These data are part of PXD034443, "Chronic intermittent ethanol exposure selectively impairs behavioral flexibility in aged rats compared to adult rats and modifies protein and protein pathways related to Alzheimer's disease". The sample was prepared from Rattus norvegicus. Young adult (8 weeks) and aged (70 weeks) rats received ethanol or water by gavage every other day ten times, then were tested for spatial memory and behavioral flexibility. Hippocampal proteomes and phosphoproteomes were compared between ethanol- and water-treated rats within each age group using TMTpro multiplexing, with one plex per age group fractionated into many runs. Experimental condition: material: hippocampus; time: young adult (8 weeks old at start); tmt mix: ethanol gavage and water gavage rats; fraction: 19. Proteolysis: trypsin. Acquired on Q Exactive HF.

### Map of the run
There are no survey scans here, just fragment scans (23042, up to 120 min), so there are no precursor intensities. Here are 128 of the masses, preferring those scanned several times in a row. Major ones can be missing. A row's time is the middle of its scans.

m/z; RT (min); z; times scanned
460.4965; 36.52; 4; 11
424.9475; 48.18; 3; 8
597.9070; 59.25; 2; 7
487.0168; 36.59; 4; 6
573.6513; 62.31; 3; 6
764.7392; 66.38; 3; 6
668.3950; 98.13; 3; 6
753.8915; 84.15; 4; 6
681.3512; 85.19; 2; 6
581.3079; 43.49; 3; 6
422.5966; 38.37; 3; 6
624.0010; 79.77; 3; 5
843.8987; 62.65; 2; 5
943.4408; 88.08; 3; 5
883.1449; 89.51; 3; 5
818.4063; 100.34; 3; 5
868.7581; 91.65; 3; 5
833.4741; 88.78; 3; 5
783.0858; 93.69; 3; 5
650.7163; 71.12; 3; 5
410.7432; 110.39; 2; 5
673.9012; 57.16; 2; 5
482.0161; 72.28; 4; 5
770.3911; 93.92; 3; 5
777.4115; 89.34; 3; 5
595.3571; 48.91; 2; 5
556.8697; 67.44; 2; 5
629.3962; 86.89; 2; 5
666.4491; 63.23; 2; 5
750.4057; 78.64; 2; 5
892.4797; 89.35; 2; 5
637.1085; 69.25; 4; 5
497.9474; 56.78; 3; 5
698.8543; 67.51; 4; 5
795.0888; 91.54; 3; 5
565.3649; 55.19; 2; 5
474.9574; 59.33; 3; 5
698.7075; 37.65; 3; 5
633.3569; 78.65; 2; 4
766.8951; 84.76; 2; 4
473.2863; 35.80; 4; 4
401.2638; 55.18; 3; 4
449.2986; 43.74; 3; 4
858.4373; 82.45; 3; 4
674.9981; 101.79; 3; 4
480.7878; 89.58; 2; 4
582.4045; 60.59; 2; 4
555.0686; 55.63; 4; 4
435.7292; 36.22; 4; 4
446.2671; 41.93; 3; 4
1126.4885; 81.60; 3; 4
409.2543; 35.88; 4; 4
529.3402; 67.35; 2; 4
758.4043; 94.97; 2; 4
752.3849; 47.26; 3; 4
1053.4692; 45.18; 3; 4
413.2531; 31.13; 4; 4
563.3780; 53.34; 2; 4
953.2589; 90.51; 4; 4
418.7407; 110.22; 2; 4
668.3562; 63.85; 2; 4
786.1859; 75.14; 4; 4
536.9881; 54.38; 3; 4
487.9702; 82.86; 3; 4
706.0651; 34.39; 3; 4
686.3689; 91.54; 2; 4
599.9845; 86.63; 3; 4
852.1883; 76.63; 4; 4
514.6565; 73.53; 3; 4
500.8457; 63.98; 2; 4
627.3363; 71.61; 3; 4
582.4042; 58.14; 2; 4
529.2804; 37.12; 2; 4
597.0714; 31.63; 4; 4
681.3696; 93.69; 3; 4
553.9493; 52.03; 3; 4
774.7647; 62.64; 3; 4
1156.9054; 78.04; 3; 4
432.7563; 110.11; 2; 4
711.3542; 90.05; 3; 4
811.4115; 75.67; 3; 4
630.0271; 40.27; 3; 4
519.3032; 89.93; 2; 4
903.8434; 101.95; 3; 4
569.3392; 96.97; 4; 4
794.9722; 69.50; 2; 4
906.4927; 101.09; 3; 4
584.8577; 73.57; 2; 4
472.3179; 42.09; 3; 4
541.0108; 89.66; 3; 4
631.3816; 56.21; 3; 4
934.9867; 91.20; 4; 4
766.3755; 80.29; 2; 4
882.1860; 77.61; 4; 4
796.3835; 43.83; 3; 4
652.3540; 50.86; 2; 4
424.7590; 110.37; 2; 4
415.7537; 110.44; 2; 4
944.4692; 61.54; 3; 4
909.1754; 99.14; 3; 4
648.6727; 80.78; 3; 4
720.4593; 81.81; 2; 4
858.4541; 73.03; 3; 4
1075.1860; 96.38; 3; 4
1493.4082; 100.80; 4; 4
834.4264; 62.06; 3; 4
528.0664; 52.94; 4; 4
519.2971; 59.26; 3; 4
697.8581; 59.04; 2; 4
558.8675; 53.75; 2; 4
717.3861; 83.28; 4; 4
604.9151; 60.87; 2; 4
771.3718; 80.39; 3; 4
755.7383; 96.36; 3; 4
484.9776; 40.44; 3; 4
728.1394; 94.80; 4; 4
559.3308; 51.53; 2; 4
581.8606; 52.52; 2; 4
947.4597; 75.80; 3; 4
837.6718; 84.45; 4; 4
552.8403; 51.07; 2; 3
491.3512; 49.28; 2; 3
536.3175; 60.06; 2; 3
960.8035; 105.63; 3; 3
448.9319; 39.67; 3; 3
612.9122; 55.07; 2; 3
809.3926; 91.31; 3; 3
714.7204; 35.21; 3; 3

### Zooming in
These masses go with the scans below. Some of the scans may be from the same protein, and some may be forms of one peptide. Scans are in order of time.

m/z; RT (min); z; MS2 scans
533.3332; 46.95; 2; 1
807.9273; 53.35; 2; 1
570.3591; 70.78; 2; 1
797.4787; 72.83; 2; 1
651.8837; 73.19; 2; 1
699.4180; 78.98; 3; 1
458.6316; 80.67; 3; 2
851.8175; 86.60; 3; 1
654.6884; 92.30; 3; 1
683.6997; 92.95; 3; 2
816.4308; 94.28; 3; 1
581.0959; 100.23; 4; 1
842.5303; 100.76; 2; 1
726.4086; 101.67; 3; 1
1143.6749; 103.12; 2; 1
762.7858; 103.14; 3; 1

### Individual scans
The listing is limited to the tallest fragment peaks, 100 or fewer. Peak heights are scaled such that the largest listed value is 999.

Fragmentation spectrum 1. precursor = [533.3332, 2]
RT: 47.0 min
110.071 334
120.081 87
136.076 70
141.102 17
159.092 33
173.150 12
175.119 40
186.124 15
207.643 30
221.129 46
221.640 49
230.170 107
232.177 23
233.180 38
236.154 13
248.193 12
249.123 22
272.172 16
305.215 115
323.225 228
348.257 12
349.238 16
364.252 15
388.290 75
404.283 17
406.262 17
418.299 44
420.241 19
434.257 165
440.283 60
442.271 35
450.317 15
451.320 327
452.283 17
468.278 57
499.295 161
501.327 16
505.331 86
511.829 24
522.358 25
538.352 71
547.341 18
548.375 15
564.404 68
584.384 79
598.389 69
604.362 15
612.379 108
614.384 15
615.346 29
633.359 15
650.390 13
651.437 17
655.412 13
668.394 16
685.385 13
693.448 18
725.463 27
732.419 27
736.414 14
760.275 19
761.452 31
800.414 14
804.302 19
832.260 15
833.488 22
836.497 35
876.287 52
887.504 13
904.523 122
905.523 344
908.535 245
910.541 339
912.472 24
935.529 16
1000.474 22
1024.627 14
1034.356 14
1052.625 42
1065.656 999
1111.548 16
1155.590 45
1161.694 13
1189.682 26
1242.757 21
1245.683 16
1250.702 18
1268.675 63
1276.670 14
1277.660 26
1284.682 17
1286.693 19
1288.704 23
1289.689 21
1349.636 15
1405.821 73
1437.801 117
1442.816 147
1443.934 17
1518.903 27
Proposed peptide: no peptide assigned

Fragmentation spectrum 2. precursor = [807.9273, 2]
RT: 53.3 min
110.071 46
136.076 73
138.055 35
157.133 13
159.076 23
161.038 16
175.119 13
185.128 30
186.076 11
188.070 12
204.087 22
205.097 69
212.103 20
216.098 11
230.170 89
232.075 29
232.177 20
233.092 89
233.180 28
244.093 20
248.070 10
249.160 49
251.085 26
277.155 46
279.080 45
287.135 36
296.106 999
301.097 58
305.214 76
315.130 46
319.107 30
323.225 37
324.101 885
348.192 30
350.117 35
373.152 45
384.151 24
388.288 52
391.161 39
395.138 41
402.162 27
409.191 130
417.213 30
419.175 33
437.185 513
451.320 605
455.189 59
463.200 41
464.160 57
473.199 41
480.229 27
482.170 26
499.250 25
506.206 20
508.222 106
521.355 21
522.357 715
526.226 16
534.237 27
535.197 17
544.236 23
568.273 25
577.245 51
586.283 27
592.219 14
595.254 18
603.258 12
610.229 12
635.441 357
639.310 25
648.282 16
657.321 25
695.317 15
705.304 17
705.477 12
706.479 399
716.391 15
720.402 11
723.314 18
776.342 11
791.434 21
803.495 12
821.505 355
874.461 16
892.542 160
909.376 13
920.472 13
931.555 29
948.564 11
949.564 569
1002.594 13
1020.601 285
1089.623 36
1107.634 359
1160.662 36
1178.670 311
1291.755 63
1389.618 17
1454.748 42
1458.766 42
Proposed peptide: C(cam)YIASAGADALAK(tmtpro)
Posterior probability: 0.99
Fragment annotation: y1 (451.32) | y2 (522.36) | y3 (635.44) | y4 (706.48) | y5 (821.51) | y6 (892.54) | y7 (949.56) | y8 (1020.60) | y9 (1107.63) | y10 (1178.67) | y11 (1291.76) | b2 (324.10) | b3 (437.19) | b4 (508.22) | b5 (595.25) | b7 (723.31) | b9 (909.38) | y5-H2O (803.50) | y7-H2O (931.56) | y8-H2O (1002.59) | y9-H2O (1089.62) | y10-H2O (1160.66) | b3-H2O (419.18) | b5-H2O (577.25) | b6-H2O (648.28) | b7-H2O (705.30) | b8-H2O (776.34) | a2 (296.11) | a3 (409.19) | a4 (480.23) | a7 (695.32) | internal IA-CO (157.13) | internal AS (159.08) | internal IA (185.13) | internal SAG (216.10) | internal GAD (244.09) | internal YI-CO (249.16) | internal YI (277.16) | internal ASAG (287.14) | internal AGAD (315.13) | internal YIA (348.19) | immonium Y (136.08) | intact tag (305.21)

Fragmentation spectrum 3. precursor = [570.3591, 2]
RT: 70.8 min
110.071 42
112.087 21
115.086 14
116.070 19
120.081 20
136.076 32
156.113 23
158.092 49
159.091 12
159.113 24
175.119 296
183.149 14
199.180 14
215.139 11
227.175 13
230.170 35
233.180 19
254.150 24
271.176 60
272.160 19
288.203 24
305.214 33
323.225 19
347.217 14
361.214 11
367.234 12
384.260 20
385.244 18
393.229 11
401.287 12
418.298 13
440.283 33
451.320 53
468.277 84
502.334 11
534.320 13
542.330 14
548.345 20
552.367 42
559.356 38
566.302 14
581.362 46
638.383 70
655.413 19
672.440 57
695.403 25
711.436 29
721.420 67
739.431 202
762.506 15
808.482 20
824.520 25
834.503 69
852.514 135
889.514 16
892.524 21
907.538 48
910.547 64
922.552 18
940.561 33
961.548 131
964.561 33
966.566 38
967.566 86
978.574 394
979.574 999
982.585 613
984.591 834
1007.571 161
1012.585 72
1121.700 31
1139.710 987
Proposed peptide: (tmtpro)-YLGTLLR
Posterior probability: 0.90
Alternatives: (tmtpro)-YIGTIIR (prob. 0.05)
I/L variants: identical fragment masses.
Fragment annotation, taking the likeliest candidate: y1 (175.12) | y2 (288.20) | y3 (401.29) | y4 (502.33) | y5 (559.36) | y6 (672.44) | b1 (468.28) | b2 (581.36) | b3 (638.38) | b4 (739.43) | b5 (852.51) | y1-NH3 (158.09) | y2-NH3 (271.18) | y3-NH3 (384.26) | y5-NH3 (542.33) | y6-NH3 (655.41) | b4-H2O (721.42) | b5-H2O (834.50) | a1 (440.28) | a4 (711.44) | a5 (824.52) | precursor (1139.71) | internal LGT-H2O (254.15) | internal LGT (272.16) | internal LGTL (385.24) | immonium R-NH3 (112.09) | immonium Y (136.08) | intact tag (305.21)

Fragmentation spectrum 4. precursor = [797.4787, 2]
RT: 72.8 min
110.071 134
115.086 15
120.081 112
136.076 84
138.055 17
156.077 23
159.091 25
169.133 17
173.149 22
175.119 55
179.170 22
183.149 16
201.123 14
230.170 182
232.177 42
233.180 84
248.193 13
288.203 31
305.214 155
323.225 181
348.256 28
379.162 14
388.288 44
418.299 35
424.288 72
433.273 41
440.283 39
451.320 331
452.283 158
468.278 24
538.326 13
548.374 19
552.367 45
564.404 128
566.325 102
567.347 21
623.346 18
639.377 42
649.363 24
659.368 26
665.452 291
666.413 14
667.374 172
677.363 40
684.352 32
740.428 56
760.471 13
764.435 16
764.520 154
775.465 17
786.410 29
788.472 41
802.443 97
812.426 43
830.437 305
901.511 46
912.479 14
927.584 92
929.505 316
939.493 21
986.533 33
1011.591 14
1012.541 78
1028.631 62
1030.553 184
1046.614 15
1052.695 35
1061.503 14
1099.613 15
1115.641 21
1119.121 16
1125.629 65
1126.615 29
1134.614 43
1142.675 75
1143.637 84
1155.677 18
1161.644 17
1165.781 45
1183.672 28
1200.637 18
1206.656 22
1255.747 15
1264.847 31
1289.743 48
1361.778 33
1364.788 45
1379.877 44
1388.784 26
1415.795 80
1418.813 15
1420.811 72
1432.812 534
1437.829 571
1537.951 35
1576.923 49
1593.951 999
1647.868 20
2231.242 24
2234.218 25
Proposed peptide: (tmtpro)-FNTYVTLK(tmtpro)
Posterior probability: 0.99
Fragment annotation: y1 (451.32) | y2 (564.40) | y3 (665.45) | y4 (764.52) | y5 (927.58) | y6 (1028.63) | y7 (1142.68) | b1 (452.28) | b2 (566.33) | b3 (667.37) | b4 (830.44) | b5 (929.51) | b6 (1030.55) | b7 (1143.64) | b3-H2O (649.36) | b4-H2O (812.43) | b5-NH3 (912.48) | b6-H2O (1012.54) | b7-H2O (1125.63) | b7-NH3 (1126.62) | a1 (424.29) | a2 (538.33) | a3 (639.38) | a4 (802.44) | a5 (901.51) | a7 (1115.64) | precursor-H2O^2 (788.47) | precursor (1593.95) | internal NTY (379.16) | immonium F (120.08) | immonium Y (136.08) | intact tag (305.21)

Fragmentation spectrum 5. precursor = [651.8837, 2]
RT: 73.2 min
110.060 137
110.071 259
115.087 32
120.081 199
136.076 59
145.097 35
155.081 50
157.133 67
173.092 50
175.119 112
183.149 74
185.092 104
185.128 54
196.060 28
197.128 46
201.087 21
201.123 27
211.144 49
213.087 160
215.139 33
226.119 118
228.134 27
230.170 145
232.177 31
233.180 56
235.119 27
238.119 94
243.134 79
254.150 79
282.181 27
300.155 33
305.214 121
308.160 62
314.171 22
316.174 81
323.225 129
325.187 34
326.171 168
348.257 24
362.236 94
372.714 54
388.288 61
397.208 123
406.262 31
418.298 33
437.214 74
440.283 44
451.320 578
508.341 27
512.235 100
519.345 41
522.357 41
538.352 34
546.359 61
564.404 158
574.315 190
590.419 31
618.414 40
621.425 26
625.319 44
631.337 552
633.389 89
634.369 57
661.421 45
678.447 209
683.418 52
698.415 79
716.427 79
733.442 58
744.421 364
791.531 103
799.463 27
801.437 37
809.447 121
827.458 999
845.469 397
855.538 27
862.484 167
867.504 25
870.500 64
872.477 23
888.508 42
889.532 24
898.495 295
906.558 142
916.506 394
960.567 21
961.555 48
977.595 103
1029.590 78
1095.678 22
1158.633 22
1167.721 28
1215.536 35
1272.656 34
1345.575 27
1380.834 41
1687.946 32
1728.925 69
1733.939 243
Proposed peptide: DPLADLNIK(tmtpro)
Posterior probability: 0.99
Fragment annotation: y1 (451.32) | y2 (564.40) | y3 (678.45) | y4 (791.53) | y5 (906.56) | y6 (977.60) | b2 (213.09) | b3 (326.17) | b4 (397.21) | b5 (512.24) | b6 (625.32) | y3-NH3 (661.42) | y5-NH3 (889.53) | y6-NH3 (960.57) | b3-H2O (308.16) | a2 (185.09) | internal PLA (282.18) | internal LAD (300.16) | intact tag (305.21)

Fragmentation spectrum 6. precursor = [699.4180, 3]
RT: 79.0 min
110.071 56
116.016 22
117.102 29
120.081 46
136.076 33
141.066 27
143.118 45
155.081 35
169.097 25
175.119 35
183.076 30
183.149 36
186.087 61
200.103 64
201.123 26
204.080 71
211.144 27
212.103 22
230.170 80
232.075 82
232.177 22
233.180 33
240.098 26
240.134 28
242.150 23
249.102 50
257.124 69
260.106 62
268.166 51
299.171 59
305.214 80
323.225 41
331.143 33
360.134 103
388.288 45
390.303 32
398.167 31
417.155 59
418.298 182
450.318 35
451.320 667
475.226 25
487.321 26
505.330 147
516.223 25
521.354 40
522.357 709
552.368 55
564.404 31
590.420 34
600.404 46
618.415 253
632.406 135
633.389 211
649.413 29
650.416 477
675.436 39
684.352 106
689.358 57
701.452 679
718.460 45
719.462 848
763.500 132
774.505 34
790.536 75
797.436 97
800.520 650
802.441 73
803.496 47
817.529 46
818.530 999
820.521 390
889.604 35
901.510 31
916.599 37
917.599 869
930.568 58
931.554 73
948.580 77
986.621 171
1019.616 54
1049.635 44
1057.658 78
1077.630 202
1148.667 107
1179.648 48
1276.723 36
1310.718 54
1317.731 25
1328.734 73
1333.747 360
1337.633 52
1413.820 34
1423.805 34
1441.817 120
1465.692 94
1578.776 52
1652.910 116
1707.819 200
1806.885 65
Proposed peptide: (tmtpro)-ISITVVC(cam)AQGLQAK(tmtpro)
Posterior probability: 0.99
Fragment annotation: y1 (451.32) | y2 (522.36) | y3 (650.42) | y4 (763.50) | y5 (820.52) | y6 (948.58) | y7 (1019.62) | y8 (1179.65) | b1 (418.30) | b2 (505.33) | b3 (618.42) | b4 (719.46) | b5 (818.53) | b6 (917.60) | b7 (1077.63) | b8 (1148.67) | b9 (1276.72) | b10 (1333.75) | y3-H2O (632.41) | y3-NH3 (633.39) | y5-NH3 (803.50) | y6-NH3 (931.55) | b2-H2O (487.32) | b3-H2O (600.40) | b4-H2O (701.45) | b5-H2O (800.52) | a1 (390.30) | a3 (590.42) | a5 (790.54) | a6 (889.60) | a7 (1049.64) | internal QG (186.09) | internal AQ (200.10) | internal SI (201.12) | internal C(cam)A-CO (204.08) | internal C(cam)A (232.08) | internal LQ (242.15) | internal AQG (257.12) | internal VC(cam) (260.11) | internal QGL (299.17) | internal VC(cam)A (331.14) | internal C(cam)AQ (360.13) | internal C(cam)AQG (417.16) | intact tag (305.21)

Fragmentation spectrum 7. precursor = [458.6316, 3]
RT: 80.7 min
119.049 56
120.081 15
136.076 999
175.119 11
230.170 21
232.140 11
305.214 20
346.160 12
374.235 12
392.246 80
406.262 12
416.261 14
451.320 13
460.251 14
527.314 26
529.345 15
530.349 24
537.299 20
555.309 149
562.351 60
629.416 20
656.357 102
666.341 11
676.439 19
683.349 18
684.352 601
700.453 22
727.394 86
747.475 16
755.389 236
Proposed peptide: (tmtpro)-TVGLAVLQLR
Posterior probability: 0.90
Fragment annotation: y1 (175.12) | y3 (416.26) | y4 (529.35) | b1 (406.26) | b3 (562.35) | intact tag (305.21)

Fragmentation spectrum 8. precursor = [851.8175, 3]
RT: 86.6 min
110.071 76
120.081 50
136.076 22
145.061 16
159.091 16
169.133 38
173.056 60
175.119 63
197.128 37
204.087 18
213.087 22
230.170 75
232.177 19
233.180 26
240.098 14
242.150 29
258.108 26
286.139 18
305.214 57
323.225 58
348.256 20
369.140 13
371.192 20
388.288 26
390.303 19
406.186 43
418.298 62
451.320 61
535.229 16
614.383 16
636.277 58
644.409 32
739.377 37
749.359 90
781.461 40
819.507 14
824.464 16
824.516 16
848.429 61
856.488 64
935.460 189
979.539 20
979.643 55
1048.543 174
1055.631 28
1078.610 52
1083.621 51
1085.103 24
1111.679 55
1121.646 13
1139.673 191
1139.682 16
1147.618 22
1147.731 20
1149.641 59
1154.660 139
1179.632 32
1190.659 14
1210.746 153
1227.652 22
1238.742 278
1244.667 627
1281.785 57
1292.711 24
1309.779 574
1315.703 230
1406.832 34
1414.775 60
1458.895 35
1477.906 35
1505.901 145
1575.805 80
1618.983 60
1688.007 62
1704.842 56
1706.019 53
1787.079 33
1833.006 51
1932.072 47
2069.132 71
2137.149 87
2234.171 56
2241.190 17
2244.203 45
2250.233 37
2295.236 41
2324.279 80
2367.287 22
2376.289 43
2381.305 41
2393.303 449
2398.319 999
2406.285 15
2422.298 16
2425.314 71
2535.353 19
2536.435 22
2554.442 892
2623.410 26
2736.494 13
Proposed peptide: (tmtpro)-LK(tmtpro)EC(cam)VAPVLSVLTEC(cam)AR
Posterior probability: 0.99
Fragment annotation: y1 (175.12) | y3 (406.19) | y4 (535.23) | y5 (636.28) | y6 (749.36) | y7 (848.43) | y8 (935.46) | y9 (1048.54) | y10 (1147.62) | y11 (1244.67) | y12 (1315.70) | y13 (1414.78) | b1 (418.30) | b3 (979.64) | b4 (1139.67) | b5 (1238.74) | b6 (1309.78) | b7 (1406.83) | b8 (1505.90) | b9 (1618.98) | b10 (1706.02) | b10-H2O (1688.01) | b11-H2O (1787.08) | a1 (390.30) | a4 (1111.68) | a5 (1210.75) | a6 (1281.79) | a8 (1477.91) | internal PV-CO (169.13) | internal PV (197.13) | intact tag (305.21)

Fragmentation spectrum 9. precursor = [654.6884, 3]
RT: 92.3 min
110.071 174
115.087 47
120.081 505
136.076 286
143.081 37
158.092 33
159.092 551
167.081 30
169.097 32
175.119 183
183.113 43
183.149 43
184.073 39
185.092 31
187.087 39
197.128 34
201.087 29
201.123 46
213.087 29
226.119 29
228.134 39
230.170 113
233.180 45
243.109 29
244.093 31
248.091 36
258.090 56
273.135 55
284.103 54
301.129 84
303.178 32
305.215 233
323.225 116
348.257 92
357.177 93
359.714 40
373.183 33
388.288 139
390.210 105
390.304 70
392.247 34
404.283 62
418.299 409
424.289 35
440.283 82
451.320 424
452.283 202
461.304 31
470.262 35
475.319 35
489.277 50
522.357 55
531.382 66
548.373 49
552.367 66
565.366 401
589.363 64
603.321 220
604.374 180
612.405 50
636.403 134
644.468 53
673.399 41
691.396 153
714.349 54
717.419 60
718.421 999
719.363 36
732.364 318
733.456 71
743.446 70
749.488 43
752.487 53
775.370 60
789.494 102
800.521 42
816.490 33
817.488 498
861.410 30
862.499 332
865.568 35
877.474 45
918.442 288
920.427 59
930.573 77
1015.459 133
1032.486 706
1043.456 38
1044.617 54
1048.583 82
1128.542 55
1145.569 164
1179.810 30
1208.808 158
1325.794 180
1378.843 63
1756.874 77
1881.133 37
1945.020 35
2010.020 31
Proposed peptide: (tmtpro)-IWNVINWENVSQR
Posterior probability: 0.99
Fragment annotation: y1 (175.12) | y2 (303.18) | y3 (390.21) | y4 (489.28) | y5 (603.32) | y6 (732.36) | y7 (918.44) | y8 (1032.49) | y9 (1145.57) | b1 (418.30) | b2 (604.37) | b3 (718.42) | b4 (817.49) | b5 (930.57) | b6 (1044.62) | y1-NH3 (158.09) | y3-NH3 (373.18) | y6-H2O (714.35) | y8-NH3 (1015.46) | y9-NH3 (1128.54) | a1 (390.30) | a4 (789.49) | internal IN (228.13) | internal EN (244.09) | internal WN-CO (273.14) | internal WN (301.13) | immonium W (159.09) | intact tag (305.22)

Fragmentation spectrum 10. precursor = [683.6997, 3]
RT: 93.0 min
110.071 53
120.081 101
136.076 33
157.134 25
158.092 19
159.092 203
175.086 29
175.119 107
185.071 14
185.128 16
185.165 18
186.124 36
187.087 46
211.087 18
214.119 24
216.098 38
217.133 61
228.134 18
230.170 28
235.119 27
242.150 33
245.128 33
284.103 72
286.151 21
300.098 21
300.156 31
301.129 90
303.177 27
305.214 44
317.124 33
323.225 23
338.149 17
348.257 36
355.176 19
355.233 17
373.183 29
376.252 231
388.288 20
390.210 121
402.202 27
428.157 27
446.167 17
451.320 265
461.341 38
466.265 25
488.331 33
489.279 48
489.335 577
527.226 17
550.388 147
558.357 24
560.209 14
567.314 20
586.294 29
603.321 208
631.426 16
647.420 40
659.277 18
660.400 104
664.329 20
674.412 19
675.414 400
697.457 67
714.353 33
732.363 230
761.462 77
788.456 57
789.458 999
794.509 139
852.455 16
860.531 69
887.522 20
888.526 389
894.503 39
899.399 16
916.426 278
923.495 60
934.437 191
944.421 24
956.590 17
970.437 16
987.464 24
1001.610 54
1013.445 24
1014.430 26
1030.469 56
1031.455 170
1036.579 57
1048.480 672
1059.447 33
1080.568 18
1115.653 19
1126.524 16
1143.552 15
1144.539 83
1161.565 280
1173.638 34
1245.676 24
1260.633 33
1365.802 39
Compared with scan 9, this peptide measures about 87.03 Da heavier. Recurring here: that scan's y1, y2, y3, y4, y5 and y6.
Proposed peptide: (tmtpro)-AIWNVINW(ox)ENVSQR
Posterior probability: 0.90
Fragment annotation: y1 (175.12) | y2 (303.18) | y3 (390.21) | y4 (489.28) | y5 (603.32) | y6 (732.36) | y7 (934.44) | y8 (1048.48) | y9 (1161.57) | y10 (1260.63) | b1 (376.25) | b2 (489.34) | b3 (675.41) | b4 (789.46) | b5 (888.53) | b6 (1001.61) | b7 (1115.65) | y1-NH3 (158.09) | y2-NH3 (286.15) | y3-NH3 (373.18) | y5-NH3 (586.29) | y6-H2O (714.35) | y7-H2O (916.43) | y8-H2O (1030.47) | y8-NH3 (1031.46) | y9-H2O (1143.55) | y9-NH3 (1144.54) | a1 (348.26) | a2 (461.34) | a3 (647.42) | a4 (761.46) | a5 (860.53) | internal NV-CO (186.12) | internal NV (214.12) | internal SQ (216.10) | internal IN (228.13) | internal WN (301.13) | internal NW(ox) (317.12) | internal NW(ox)E-H2O (428.16) | internal NW(ox)E (446.17) | internal NW(ox)EN (560.21) | immonium W (159.09) | intact tag (305.21)

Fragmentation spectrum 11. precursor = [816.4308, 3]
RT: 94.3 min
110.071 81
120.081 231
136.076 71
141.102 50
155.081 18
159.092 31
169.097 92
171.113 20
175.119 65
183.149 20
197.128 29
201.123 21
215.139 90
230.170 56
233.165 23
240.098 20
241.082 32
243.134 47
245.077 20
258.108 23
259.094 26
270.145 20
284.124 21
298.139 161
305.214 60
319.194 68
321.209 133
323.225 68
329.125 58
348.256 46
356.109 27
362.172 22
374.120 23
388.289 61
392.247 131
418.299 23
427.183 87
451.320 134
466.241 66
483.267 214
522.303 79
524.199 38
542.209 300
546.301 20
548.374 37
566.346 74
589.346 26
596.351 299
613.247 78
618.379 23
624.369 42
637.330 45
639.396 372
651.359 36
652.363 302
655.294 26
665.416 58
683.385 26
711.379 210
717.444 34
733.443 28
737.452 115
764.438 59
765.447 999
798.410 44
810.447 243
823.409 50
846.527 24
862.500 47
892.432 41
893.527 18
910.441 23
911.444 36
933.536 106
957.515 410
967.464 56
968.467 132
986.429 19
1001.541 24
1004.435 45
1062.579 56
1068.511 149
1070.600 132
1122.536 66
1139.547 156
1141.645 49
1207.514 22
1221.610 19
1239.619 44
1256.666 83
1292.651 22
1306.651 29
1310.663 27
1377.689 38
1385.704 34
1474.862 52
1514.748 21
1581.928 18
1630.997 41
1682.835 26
Proposed peptide: (tmtpro)-SPYLPAEEDALFVDLPGGPR
Posterior probability: 0.99
Fragment annotation: y1 (175.12) | y5 (483.27) | y6 (596.35) | y7 (711.38) | y8 (810.45) | y9 (957.52) | y10 (1070.60) | y11 (1141.65) | y12 (1256.67) | y13 (1385.70) | y14 (1514.75) | y16 (1682.84) | b1 (392.25) | b3 (652.36) | b4 (765.45) | b5 (862.50) | b6 (933.54) | b7 (1062.58) | b9 (1306.65) | b10 (1377.69) | y5-NH3 (466.24) | a3 (624.37) | a4 (737.45) | internal PA-CO (141.10) | internal PG (155.08) | internal PA (169.10) | internal EE-H2O (241.08) | internal ED (245.08) | internal EE (259.09) | internal PAE (298.14) | internal EED-H2O (356.11) | internal FVD (362.17) | internal EED (374.12) | internal PAEE (427.18) | internal PAEED (542.21) | internal PAEEDA (613.25) | immonium F (120.08) | immonium Y (136.08) | intact tag (305.21)

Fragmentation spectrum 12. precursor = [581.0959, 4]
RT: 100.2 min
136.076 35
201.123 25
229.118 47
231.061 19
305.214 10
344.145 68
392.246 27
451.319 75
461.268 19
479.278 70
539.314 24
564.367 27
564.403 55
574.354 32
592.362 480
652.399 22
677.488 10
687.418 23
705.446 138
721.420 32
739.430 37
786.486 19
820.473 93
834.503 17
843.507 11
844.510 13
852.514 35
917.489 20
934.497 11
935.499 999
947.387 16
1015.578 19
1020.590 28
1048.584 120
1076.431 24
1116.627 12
Proposed peptide: (tmtpro)-YALSLYTQATDLLIK(tmtpro)
Posterior probability: 0.90
Fragment annotation: y1 (451.32) | y2 (564.40) | y3 (677.49) | b2 (539.31) | b3 (652.40) | b4 (739.43) | b5 (852.51) | b6 (1015.58) | b7 (1116.63) | b4-H2O (721.42) | b5-H2O (834.50) | immonium Y (136.08) | intact tag (305.21)

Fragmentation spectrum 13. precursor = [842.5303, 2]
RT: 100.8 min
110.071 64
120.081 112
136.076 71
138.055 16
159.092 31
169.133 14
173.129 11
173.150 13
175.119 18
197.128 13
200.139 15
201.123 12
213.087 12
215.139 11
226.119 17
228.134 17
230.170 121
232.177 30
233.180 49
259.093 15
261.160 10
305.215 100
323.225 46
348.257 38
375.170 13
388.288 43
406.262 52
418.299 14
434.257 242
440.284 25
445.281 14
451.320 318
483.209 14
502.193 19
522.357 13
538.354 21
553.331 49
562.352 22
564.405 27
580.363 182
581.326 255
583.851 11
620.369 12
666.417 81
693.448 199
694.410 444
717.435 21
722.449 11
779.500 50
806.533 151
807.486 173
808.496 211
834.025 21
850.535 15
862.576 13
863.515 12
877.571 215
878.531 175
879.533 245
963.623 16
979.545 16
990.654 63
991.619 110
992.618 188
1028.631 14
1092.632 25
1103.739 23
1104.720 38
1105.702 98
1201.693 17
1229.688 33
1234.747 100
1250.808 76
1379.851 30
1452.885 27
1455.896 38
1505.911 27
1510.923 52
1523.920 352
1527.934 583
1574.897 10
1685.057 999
Proposed peptide: (tmtpro)-EFLIALLEK(tmtpro)
Posterior probability: 0.99
Fragment annotation: y1 (451.32) | y2 (580.36) | y3 (693.45) | y4 (806.53) | y5 (877.57) | y6 (990.65) | y7 (1103.74) | y8 (1250.81) | b1 (434.26) | b2 (581.33) | b3 (694.41) | b5 (878.53) | b6 (991.62) | y2-H2O (562.35) | a1 (406.26) | a2 (553.33) | a3 (666.42) | a5 (850.54) | a6 (963.62) | precursor-NH3^2 (834.03) | internal FL (261.16) | internal FLIA (445.28) | immonium F (120.08) | intact tag (305.22)

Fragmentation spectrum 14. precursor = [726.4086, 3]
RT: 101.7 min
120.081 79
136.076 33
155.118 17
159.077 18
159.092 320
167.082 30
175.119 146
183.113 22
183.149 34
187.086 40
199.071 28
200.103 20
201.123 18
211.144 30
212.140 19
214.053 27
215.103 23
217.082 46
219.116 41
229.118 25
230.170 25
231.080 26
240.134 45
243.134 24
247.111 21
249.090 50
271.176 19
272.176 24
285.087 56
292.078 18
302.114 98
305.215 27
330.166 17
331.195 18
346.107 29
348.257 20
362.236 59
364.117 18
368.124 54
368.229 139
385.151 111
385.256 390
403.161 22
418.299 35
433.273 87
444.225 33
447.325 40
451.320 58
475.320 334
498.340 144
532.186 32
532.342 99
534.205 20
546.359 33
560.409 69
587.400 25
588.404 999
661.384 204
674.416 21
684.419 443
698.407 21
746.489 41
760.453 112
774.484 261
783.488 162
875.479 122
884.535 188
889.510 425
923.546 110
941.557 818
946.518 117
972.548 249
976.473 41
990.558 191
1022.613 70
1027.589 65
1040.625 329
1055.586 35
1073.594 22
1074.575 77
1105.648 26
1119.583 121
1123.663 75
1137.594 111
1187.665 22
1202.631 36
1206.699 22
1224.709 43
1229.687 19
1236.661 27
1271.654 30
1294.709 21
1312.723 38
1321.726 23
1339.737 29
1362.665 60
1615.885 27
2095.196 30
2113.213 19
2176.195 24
Proposed peptide: (tmtpro)-GLIWDTM(ox)VGTVWIPLR
Posterior probability: 0.99
Fragment annotation: y1 (175.12) | y3 (385.26) | y4 (498.34) | y5 (684.42) | y6 (783.49) | y7 (884.54) | y8 (941.56) | y9 (1040.63) | y10 (1187.67) | b1 (362.24) | b2 (475.32) | b3 (588.40) | b4 (774.48) | b5 (889.51) | b6 (990.56) | b7 (1137.59) | b8 (1236.66) | y2-NH3 (271.18) | y3-NH3 (368.23) | y8-H2O (923.55) | y9-H2O (1022.61) | y10-CH4SO (1123.66) | y11-CH4SO (1224.71) | y12-CH4SO (1339.74) | b6-H2O (972.55) | b7-CH4SO (1073.59) | b7-H2O (1119.58) | b9-CH4SO (1229.69) | b12-CH4SO (1615.89) | a2 (447.33) | a3 (560.41) | a4 (746.49) | internal GT (159.08) | internal TV-H2O (183.11) | internal IP-CO (183.15) | internal DT-H2O (199.07) | internal TV (201.12) | internal IP (211.14) | internal DT (217.08) | internal M(ox)V-CO (219.12) | internal TM(ox)-H2O (231.08) | internal M(ox)V (247.11) | internal TM(ox) (249.09) | internal WD (302.11) | internal DTM(ox)-H2O (346.11) | internal DTM(ox) (364.12) | internal WDT-H2O (385.15) | internal WDT (403.16) | internal GTVW (444.23) | immonium W (159.09) | intact tag (305.22)

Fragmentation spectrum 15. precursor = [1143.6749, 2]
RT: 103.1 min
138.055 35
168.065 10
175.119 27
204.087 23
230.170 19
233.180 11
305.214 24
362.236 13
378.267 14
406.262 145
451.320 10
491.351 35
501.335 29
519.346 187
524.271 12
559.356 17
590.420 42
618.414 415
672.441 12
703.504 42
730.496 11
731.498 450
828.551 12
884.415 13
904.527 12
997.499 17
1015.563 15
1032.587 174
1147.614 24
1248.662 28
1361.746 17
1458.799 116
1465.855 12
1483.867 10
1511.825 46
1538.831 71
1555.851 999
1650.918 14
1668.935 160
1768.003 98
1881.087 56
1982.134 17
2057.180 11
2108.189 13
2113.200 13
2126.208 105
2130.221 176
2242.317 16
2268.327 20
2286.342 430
Proposed peptide: (tmtpro)-TIVLPPLTDQTMIGTLLR
Posterior probability: 0.99
Fragment annotation: y1 (175.12) | y5 (559.36) | y6 (672.44) | y8 (904.53) | y9 (1032.59) | y10 (1147.61) | y11 (1248.66) | y12 (1361.75) | y13 (1458.80) | y14 (1555.85) | y15 (1668.94) | y16 (1768.00) | y17 (1881.09) | b1 (406.26) | b2 (519.35) | b3 (618.41) | b4 (731.50) | b5 (828.55) | b11 (1483.87) | y9-NH3 (1015.56) | y14-NH3 (1538.83) | y15-H2O (1650.92) | b2-H2O (501.34) | b11-H2O (1465.86) | b16-NH3 (1982.13) | a1 (378.27) | a2 (491.35) | a3 (590.42) | a4 (703.50) | precursor (2286.34) | internal PPLTD (524.27) | intact tag (305.21)

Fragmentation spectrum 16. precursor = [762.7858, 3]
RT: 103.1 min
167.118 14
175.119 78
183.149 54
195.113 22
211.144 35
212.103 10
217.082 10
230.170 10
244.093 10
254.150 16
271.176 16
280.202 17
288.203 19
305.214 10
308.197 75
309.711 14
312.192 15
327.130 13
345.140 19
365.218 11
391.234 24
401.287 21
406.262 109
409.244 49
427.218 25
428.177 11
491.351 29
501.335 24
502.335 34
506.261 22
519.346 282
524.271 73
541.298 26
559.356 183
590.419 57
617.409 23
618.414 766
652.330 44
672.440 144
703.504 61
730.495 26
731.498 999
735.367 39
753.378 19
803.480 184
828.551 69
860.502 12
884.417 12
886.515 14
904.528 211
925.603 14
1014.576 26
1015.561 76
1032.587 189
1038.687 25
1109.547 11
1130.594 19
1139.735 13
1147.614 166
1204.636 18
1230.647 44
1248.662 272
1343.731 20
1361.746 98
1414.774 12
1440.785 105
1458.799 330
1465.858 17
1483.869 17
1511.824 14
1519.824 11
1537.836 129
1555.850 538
The same neutral mass as scan 15, in a different charge state and at about the same time. The peaks in common include scan 15's y6, y8, y9, y10, y11, y12, y13 and y14.
Proposed peptide: (tmtpro)-TIVLPPLTDQTMIGTLLR
Posterior probability: 0.99
Fragment annotation: y1 (175.12) | y2 (288.20) | y3 (401.29) | y4 (502.34) | y5 (559.36) | y6 (672.44) | y7 (803.48) | y8 (904.53) | y9 (1032.59) | y10 (1147.61) | y11 (1248.66) | y12 (1361.75) | y13 (1458.80) | y14 (1555.85) | b1 (406.26) | b2 (519.35) | b3 (618.41) | b4 (731.50) | b5 (828.55) | b6 (925.60) | b7 (1038.69) | b8 (1139.74) | b11 (1483.87) | y2-NH3 (271.18) | y8-H2O (886.52) | y9-H2O (1014.58) | y9-NH3 (1015.56) | y10-NH3 (1130.59) | y11-H2O (1230.65) | y12-H2O (1343.73) | y13-H2O (1440.79) | y14-H2O (1537.84) | b2-H2O (501.34) | b11-H2O (1465.86) | a2 (491.35) | a3 (590.42) | a4 (703.50) | internal PP-CO (167.12) | internal LP-CO (183.15) | internal PP (195.11) | internal LP (211.14) | internal TD (217.08) | internal DQ (244.09) | internal LPP (308.20) | internal PLT (312.19) | internal TDQ-H2O (327.13) | internal TDQ (345.14) | internal PPLT (409.24) | internal PLTD (427.22) | internal PPLTD (524.27) | internal PPLTDQ (652.33) | intact tag (305.21)

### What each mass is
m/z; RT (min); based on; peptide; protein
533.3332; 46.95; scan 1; unknown; -
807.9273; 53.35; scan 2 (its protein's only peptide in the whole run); C(cam)YIASAGADALAK(tmtpro); Strn (rests on one peptide)
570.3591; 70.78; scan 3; (tmtpro)-YLGTLLR; Ric8a
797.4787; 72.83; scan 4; (tmtpro)-FNTYVTLK(tmtpro); Unc13a (or a close relative)
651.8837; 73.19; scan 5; DPLADLNIK(tmtpro); Snap91
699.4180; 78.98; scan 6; (tmtpro)-ISITVVC(cam)AQGLQAK(tmtpro); Unc13a
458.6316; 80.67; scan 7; (tmtpro)-TVGLAVLQLR; a variant or close relative of Unc13a
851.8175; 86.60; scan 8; (tmtpro)-LK(tmtpro)EC(cam)VAPVLSVLTEC(cam)AR; Ric8a
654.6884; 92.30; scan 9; (tmtpro)-IWNVINWENVSQR; Sod2
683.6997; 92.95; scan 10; (tmtpro)-AIWNVINW(ox)ENVSQR; Sod2
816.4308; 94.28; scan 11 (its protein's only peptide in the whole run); (tmtpro)-SPYLPAEEDALFVDLPGGPR; Plekha7 (rests on one peptide)
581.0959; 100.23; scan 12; (tmtpro)-YALSLYTQATDLLIK(tmtpro); Unc13a
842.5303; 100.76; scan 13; (tmtpro)-EFLIALLEK(tmtpro); Dnajc13
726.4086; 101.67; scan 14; (tmtpro)-GLIWDTM(ox)VGTVWIPLR; Unc13a
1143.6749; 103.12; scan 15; (tmtpro)-TIVLPPLTDQTMIGTLLR; Unc13a
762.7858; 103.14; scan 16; (tmtpro)-TIVLPPLTDQTMIGTLLR; Unc13a

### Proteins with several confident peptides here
- Scans 3 and 8: 2 peptides of Chaperone Ric-8A (Ric8a, Q80ZG1). These scans cover residues 249-255 and 326-342 of its 530 residues.
- Scans 4, 6, 7, 12, 14, 15 and 16: 6 peptides of Protein unc-13 homolog A (Unc13a, Q62768) or of its close relatives.
- Scans 9 and 10: 2 peptides of Superoxide dismutase [Mn], mitochondrial (Sod2, P07895). These scans cover residues 203-216 of its 222 residues.